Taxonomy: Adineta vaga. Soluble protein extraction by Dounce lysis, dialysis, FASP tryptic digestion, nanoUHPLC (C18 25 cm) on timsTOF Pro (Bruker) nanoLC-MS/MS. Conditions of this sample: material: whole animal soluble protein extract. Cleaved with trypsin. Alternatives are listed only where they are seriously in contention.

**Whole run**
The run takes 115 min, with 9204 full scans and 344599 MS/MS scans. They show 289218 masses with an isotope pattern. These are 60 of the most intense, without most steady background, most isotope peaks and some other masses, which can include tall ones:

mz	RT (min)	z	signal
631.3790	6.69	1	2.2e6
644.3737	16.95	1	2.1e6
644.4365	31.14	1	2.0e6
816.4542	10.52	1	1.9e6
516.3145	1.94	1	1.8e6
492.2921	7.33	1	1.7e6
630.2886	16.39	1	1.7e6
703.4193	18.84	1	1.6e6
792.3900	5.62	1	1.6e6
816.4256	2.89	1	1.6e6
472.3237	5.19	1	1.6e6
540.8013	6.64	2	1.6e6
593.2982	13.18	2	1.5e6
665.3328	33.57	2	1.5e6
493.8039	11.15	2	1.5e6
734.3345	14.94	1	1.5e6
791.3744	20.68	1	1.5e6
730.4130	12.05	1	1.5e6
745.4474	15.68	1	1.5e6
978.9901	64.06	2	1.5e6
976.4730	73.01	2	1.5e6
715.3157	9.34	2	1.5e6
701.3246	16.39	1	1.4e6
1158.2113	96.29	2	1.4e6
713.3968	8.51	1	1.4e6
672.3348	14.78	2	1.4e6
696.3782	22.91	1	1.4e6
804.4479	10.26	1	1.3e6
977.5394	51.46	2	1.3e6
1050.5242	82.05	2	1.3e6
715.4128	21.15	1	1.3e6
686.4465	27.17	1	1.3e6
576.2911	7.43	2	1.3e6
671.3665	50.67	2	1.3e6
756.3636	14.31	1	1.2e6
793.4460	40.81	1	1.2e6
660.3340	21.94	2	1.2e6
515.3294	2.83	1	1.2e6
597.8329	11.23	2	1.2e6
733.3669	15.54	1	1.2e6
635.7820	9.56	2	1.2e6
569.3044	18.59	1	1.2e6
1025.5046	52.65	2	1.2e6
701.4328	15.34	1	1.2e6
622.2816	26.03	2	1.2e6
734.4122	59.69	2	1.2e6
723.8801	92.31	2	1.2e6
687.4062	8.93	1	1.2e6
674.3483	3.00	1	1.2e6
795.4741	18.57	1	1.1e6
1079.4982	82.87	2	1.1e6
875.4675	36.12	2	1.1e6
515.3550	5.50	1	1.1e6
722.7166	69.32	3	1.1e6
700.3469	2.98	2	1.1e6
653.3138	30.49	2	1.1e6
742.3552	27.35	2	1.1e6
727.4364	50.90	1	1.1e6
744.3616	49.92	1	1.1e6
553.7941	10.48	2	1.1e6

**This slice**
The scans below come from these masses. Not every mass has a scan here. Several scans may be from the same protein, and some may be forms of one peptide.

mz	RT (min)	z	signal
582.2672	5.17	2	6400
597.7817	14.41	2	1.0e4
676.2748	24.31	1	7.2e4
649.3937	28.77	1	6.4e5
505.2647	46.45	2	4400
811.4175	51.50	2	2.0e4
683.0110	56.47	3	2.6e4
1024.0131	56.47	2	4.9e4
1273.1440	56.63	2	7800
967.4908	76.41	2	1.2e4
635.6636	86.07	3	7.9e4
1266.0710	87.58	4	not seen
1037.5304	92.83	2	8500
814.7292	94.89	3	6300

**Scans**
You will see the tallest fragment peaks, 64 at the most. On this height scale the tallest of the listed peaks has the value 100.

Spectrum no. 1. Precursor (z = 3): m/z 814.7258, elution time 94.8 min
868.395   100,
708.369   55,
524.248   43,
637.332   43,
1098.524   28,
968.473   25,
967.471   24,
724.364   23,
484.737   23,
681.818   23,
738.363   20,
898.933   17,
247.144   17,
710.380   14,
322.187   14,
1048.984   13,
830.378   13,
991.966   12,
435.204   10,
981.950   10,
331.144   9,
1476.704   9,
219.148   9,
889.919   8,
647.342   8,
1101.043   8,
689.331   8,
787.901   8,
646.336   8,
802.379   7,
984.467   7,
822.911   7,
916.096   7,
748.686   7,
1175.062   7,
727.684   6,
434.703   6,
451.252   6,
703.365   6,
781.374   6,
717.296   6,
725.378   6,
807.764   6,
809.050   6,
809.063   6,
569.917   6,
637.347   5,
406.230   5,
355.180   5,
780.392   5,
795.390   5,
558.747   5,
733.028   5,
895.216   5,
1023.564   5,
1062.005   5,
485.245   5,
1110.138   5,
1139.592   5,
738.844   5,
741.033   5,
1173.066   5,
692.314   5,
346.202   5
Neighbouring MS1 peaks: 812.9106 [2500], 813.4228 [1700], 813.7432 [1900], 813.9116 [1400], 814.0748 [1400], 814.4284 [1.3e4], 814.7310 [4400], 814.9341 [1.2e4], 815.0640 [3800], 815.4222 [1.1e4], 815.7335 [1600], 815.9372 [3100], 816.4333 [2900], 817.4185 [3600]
Peptide candidates: unidentified

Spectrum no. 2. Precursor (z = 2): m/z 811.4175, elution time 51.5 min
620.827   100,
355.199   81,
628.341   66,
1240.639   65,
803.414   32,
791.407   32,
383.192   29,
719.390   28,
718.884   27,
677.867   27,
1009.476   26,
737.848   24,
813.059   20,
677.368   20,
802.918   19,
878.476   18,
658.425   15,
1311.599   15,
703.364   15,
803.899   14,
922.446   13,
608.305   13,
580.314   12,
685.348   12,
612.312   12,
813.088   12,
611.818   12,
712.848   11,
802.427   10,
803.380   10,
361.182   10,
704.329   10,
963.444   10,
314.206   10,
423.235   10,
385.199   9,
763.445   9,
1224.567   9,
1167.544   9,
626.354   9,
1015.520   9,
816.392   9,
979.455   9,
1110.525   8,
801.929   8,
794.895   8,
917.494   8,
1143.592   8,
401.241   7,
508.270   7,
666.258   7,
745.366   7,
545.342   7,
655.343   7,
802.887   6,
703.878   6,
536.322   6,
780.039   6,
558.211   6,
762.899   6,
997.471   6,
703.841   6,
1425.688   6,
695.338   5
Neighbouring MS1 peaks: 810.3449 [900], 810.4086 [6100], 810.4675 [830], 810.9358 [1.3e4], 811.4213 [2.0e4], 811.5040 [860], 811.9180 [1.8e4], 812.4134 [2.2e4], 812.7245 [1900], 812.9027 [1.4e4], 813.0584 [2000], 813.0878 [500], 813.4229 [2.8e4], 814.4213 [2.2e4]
Peptide candidates: none found

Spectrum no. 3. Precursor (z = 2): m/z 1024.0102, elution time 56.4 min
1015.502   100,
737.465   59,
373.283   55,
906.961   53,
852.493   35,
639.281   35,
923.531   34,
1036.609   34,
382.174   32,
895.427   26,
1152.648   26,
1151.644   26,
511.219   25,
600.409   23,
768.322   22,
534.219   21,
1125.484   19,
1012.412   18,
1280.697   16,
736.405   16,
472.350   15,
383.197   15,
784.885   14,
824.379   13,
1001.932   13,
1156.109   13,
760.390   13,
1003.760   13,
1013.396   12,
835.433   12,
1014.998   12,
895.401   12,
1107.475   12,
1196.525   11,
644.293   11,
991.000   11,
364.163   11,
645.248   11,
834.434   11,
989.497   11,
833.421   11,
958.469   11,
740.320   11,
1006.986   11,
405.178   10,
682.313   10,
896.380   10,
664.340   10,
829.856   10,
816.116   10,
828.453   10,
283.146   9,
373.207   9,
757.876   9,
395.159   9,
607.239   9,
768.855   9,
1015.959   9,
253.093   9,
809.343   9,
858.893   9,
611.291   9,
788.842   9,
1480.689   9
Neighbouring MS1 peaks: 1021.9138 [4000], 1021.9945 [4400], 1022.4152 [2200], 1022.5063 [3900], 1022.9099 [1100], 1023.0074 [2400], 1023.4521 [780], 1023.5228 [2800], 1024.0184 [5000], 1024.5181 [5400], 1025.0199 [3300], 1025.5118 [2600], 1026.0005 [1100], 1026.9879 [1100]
Peptide candidates:
1. AYFEQEQDLADHQVLIK (high, 99%)
Interpreted peaks:
| m/z | ion |
|---|---|
| 253.093 | int(DH) |
| 364.163 | b3-H2O |
| 373.283 | y3 |
| 382.174 | b3 |
| 405.178 | int(FEQ) |
| 472.350 | y4 |
| 511.219 | b4 |
| 534.219 | int(FEQE) |
| 600.409 | y5 |
| 639.281 | b5 |
| 737.465 | y6 |
| 760.390 | y13-NH3++ |
| 768.322 | b6 |
| 833.421 | y14++ |
| 852.493 | y7 |
| 896.380 | b7 |
| 906.961 | y15++ |
| 923.531 | y8 |
| 1014.998 | parent-H2O++ |
| 1015.502 | parent-NH3++ |
| 1036.609 | y9 |
| 1107.475 | b9-NH3 |
| 1151.644 | y10 |
| 1152.648 | y10 isotope |

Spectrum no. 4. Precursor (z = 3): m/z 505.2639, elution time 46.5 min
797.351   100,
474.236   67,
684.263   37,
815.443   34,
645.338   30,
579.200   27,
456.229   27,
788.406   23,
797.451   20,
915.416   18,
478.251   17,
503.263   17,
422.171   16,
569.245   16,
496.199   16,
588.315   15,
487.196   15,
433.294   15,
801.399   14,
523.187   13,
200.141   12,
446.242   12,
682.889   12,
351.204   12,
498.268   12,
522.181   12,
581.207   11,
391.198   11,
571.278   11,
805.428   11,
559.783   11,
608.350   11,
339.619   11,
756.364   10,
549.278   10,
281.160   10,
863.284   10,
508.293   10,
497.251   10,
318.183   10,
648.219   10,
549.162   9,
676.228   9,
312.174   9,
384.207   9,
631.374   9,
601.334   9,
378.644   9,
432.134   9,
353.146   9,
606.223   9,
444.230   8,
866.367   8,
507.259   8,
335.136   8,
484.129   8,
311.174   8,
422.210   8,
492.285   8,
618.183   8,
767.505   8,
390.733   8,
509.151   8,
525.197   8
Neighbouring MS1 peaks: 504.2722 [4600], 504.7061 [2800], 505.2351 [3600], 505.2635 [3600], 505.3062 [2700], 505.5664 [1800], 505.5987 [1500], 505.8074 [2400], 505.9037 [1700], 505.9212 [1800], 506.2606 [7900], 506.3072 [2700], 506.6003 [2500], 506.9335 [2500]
Peptide candidates:
1. QLS[-18.0106]YPQGIFVHDK (medium, 80%)
Interpreted peaks:
| m/z | ion |
|---|---|
| 311.174 | b3 |
| 318.183 | int(GIF) |
| 446.242 | a4 |
| 456.229 | b4-H2O |
| 474.236 | b4 |
| 498.268 | y4 |
| 645.338 | y5 |
| 756.364 | b7 |
| 815.443 | y7 |

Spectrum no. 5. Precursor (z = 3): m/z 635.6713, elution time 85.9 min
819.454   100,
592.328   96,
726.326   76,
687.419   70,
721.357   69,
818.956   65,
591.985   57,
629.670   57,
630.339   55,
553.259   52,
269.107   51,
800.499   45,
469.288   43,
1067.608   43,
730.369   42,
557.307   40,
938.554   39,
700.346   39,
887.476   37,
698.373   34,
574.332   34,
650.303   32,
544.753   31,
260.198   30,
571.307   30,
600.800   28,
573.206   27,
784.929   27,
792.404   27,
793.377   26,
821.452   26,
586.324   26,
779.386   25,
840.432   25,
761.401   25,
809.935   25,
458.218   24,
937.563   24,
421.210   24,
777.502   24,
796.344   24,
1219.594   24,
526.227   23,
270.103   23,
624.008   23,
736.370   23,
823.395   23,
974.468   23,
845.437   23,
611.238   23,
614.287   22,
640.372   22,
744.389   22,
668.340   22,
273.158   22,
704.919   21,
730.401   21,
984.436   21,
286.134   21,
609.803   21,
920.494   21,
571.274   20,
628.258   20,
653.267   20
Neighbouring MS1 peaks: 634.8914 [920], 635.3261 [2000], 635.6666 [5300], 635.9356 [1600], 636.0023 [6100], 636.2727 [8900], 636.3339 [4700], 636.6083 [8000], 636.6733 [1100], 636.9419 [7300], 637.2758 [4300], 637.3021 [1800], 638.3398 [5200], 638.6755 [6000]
Peptide candidates: unidentified

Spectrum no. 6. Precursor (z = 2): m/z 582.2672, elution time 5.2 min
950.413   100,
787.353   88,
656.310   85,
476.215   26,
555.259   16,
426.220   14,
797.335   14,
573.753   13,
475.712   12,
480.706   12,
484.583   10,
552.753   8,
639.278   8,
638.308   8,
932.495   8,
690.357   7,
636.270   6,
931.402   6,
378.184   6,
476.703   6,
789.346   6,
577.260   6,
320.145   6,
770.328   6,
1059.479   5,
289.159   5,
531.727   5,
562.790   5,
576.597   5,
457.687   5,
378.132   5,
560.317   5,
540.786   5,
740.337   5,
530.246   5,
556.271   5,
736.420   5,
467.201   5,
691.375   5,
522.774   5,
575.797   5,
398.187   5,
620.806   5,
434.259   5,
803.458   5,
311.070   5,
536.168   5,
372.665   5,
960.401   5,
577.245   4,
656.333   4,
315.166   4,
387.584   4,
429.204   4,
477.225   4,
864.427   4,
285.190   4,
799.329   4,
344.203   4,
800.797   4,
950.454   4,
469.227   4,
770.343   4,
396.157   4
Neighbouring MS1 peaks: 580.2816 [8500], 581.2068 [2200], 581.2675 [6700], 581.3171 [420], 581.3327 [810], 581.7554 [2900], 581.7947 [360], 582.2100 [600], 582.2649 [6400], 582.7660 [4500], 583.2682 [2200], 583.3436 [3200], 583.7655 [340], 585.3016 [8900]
Peptide candidates:
1. NVYMTEHNR (high, 99%)
Interpreted peaks:
| m/z | ion |
|---|---|
| 289.159 | y2 |
| 320.145 | y5-NH3++ |
| 396.157 | int(YMT) |
| 426.220 | y3 |
| 467.201 | y7-NH3++ |
| 475.712 | y7++ |
| 555.259 | y4 |
| 573.753 | parent-NH3++ |
| 638.308 | y5-H2O |
| 639.278 | y5-NH3 |
| 656.310 | y5 |
| 770.328 | y6-NH3 |
| 787.353 | y6 |
| 950.413 | y7 |

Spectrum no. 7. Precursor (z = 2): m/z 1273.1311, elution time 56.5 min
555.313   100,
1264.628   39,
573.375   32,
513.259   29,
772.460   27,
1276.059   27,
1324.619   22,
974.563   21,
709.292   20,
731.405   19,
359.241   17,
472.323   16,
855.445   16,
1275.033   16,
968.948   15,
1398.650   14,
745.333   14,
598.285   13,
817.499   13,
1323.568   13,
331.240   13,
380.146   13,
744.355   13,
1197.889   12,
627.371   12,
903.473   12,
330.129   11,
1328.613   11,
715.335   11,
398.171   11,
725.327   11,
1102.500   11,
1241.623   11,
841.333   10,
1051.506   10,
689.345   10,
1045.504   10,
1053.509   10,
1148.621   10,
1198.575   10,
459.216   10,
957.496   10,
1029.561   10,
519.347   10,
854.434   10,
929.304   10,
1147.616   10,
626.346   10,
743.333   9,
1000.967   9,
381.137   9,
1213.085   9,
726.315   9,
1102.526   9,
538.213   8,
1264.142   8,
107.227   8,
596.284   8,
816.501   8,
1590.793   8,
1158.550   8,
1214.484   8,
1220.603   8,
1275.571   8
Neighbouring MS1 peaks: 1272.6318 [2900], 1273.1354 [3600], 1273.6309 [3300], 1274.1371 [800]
Peptide candidates: no confident match
Seems to contain ions of: LVQDVANNTNEEAGDGTTAATILAR (2+, m/z 1272.63): y3 359.241, y4 472.323, b5 555.313, y5 573.375, b8 854.434, y10 974.563, b11 1198.575, b13 1398.650

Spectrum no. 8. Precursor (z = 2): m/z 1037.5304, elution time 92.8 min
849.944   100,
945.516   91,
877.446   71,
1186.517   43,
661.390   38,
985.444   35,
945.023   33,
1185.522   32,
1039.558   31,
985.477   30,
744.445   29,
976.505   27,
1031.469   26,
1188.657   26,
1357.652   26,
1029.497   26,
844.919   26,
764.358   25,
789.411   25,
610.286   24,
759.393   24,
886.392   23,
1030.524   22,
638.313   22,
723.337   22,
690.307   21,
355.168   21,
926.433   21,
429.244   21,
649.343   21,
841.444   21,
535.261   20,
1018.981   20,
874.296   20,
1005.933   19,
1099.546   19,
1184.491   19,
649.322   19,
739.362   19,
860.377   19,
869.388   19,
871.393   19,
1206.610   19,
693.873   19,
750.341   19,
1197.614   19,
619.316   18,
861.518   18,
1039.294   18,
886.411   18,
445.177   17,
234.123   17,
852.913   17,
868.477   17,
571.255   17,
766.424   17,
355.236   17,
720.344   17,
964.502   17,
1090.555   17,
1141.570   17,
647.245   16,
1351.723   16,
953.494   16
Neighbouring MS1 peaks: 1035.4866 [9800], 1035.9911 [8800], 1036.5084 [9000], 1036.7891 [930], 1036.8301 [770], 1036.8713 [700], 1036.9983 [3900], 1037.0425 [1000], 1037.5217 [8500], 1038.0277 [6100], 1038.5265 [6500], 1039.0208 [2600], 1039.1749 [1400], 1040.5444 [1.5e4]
Peptide candidates:
1. FLDPYSYVLVIDAGSTGTR (medium, 65%)
2. FLDPYSYVLVLDAGSTGTR (very low, 25%)
Interpreted peaks for the leading candidate:
| m/z | ion |
|---|---|
| 610.286 | int(PYSYV) |
| 649.322 | y7 |
| 723.337 | b6 |
| 764.358 | y8 |
| 849.944 | y16++ |
| 877.446 | y9 |
| 886.392 | b7 |
| 976.505 | y10 |
| 985.477 | b8 |
| 1188.657 | y12 |
| 1197.614 | b10 |
| 1351.723 | y13 |

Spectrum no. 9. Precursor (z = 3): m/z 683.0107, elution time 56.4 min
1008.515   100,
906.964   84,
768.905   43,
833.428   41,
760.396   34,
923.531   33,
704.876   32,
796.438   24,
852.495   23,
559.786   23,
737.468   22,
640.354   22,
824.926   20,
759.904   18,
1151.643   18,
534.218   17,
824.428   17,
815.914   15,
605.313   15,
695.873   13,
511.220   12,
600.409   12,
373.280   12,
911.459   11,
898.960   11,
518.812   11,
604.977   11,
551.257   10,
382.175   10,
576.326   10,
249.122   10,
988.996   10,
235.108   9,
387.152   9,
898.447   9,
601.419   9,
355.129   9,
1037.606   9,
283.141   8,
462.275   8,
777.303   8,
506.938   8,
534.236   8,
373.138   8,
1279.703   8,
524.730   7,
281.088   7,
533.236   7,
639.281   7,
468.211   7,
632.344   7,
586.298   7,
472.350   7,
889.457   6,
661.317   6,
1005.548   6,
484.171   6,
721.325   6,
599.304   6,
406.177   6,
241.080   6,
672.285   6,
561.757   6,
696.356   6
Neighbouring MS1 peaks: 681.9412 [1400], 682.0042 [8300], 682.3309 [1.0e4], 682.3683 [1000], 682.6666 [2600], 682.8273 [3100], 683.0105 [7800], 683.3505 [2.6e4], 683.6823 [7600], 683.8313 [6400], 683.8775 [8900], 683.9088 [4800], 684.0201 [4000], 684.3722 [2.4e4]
The same neutral mass as scan 3, at another charge and at about the same time. The peaks in common include scan 3's y4, y5, y6, y7, y8, y10, y14++ and y15++.
Peptide candidates:
1. AYFEQEQDLADHQVLIK (high, 99%)
Interpreted peaks:
| m/z | ion |
|---|---|
| 235.108 | b2 |
| 373.138 | int(EQD) |
| 373.280 | y3 |
| 382.175 | b3 |
| 387.152 | int(EQE) |
| 462.275 | y8++ |
| 472.350 | y4 |
| 511.220 | b4 |
| 518.812 | y9++ |
| 534.218 | int(FEQE) |
| 576.326 | y10++ |
| 600.409 | y5 |
| 604.977 | y15+++ |
| 605.313 | y15+++ isotope |
| 639.281 | b5 |
| 640.354 | y11++ |
| 695.873 | y12-H2O++ |
| 696.356 | y12-NH3++ |
| 704.876 | y12++ |
| 737.468 | y6 |
| 759.904 | y13-H2O++ |
| 760.396 | y13-NH3++ |
| 768.905 | y13++ |
| 824.428 | y14-H2O++ |
| 824.926 | y14-H2O++ isotope |
| 833.428 | y14++ |
| 852.495 | y7 |
| 898.447 | y15-NH3++ |
| 906.964 | y15++ |
| 923.531 | y8 |
| 1151.643 | y10 |
| 1279.703 | y11 |
Looks chimeric with: DNQPDIPTFYR (2+, m/z 683.33): y4 586.298, y6 796.438, y7 911.459, y8 1008.515

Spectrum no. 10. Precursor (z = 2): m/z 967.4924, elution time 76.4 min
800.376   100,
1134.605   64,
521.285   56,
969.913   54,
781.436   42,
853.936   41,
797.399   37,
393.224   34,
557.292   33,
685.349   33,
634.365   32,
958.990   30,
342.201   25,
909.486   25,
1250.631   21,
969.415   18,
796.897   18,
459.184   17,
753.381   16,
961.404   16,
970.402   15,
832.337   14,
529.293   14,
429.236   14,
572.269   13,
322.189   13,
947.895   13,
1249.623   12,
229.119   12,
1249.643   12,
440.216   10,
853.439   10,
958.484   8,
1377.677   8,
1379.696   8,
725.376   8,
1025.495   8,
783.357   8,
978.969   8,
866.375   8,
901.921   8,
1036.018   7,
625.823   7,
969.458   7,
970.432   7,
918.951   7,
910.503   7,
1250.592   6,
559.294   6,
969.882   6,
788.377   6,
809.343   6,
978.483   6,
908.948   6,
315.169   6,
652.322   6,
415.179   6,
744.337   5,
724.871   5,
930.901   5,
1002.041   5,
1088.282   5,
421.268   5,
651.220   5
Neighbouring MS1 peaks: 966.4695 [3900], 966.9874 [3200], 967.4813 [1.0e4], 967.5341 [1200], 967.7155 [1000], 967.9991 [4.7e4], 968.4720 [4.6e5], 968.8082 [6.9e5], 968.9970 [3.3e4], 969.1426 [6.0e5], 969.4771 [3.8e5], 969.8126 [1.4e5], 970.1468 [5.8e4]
Peptide candidates:
1. VELSGAQDPQQFLQAFR (high, 99%)
Interpreted peaks:
| m/z | ion |
|---|---|
| 229.119 | b2 |
| 322.189 | y2 |
| 342.201 | b3 |
| 393.224 | y3 |
| 429.236 | b4 |
| 521.285 | y4 |
| 557.292 | b6 |
| 559.294 | y9-NH3++ |
| 634.365 | y5 |
| 685.349 | b7 |
| 724.871 | y12++ |
| 725.376 | y12++ isotope |
| 753.381 | y13++ |
| 781.436 | y6 |
| 783.357 | b8-NH3 |
| 788.377 | y14-NH3++ |
| 796.897 | y14++ |
| 800.376 | b8 |
| 853.439 | y15++ |
| 908.948 | y16-H2O++ |
| 909.486 | y7 |
| 958.484 | parent-H2O++ |
| 958.990 | parent-NH3++ |
| 1025.495 | b10 |
| 1134.605 | y9 |
| 1249.623 | y10 |
| 1377.677 | y11 |

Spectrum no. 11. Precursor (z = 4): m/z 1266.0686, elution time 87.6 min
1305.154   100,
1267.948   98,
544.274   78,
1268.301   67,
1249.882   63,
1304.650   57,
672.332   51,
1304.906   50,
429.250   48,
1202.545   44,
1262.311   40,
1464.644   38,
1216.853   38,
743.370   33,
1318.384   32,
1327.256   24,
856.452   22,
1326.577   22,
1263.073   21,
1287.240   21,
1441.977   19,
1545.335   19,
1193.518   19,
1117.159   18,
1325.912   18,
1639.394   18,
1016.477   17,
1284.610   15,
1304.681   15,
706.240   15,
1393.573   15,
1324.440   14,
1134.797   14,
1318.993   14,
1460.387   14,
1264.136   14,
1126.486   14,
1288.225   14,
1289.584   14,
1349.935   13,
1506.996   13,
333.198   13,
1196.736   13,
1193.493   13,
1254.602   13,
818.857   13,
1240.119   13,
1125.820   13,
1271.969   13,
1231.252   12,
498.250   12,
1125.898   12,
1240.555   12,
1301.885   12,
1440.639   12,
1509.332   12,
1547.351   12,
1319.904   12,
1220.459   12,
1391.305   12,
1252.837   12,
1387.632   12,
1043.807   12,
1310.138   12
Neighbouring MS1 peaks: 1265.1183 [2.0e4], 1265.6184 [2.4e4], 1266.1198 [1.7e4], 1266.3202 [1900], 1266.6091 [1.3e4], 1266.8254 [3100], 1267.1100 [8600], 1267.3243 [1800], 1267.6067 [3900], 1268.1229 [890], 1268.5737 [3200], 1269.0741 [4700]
Peptide candidates: not identified

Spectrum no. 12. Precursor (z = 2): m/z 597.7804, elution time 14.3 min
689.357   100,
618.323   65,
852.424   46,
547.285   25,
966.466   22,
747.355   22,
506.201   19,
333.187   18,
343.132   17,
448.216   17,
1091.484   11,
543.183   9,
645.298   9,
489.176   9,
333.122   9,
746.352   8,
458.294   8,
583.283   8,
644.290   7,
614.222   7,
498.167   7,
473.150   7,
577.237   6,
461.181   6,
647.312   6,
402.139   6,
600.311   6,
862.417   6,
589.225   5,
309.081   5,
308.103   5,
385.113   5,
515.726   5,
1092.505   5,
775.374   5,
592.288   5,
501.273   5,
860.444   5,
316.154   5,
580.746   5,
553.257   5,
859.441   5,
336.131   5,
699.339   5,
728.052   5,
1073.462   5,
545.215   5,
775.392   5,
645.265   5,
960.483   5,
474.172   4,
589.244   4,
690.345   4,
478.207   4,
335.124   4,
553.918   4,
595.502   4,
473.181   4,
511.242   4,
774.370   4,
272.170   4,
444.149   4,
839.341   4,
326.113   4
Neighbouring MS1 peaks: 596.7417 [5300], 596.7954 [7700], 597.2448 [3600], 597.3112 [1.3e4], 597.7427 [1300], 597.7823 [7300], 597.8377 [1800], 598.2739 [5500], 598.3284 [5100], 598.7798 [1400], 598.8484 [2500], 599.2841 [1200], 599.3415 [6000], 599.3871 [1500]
Peptide candidates:
1. NNNYAAVDASR (high, 99%)
Interpreted peaks:
| m/z | ion |
|---|---|
| 326.113 | b3-NH3 |
| 333.187 | y3 |
| 448.216 | y4 |
| 478.207 | a4 |
| 489.176 | b4-NH3 |
| 506.201 | b4 |
| 547.285 | y5 |
| 577.237 | b5 |
| 600.311 | y6-H2O |
| 618.323 | y6 |
| 689.357 | y7 |
| 852.424 | y8 |
| 966.466 | y9 |

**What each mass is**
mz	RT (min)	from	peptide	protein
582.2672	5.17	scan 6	NVYMTEHNR	Uncharacterized protein (A0A816BI44)
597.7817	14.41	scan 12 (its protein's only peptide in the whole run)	NNNYAAVDASR	Uncharacterized protein (A0A814P721) (rests on one peptide)
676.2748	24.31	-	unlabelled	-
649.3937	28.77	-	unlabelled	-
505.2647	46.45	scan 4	QLS[-18.0106]YPQGIFVHDK (uncertain)	Uncharacterized protein (A0A816BI44), if the peptide is right
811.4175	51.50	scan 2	unlabelled	-
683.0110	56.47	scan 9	AYFEQEQDLADHQVLIK	DSBA-like thioredoxin domain-containing protein (A0A815K7B7)
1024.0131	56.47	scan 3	AYFEQEQDLADHQVLIK	DSBA-like thioredoxin domain-containing protein (A0A815K7B7)
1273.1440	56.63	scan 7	unlabelled	-
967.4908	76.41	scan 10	VELSGAQDPQQFLQAFR	DSBA-like thioredoxin domain-containing protein (A0A815K7B7)
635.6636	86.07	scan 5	unlabelled	-
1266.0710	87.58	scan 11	unlabelled	-
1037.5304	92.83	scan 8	FLDPYSYVLVIDAGSTGTR (I or L uncertain)	DSBA-like thioredoxin domain-containing protein (A0A815K7B7)
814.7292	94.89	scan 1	unlabelled	-

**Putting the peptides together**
- Scans 3, 8, 9 and 10: 3 peptides of DSBA-like thioredoxin domain-containing protein (EDS130_LOCUS35515, A0A815K7B7, Adineta ricciae). These scans cover residues 77-95, 241-257 and 306-322 of its 328 residues.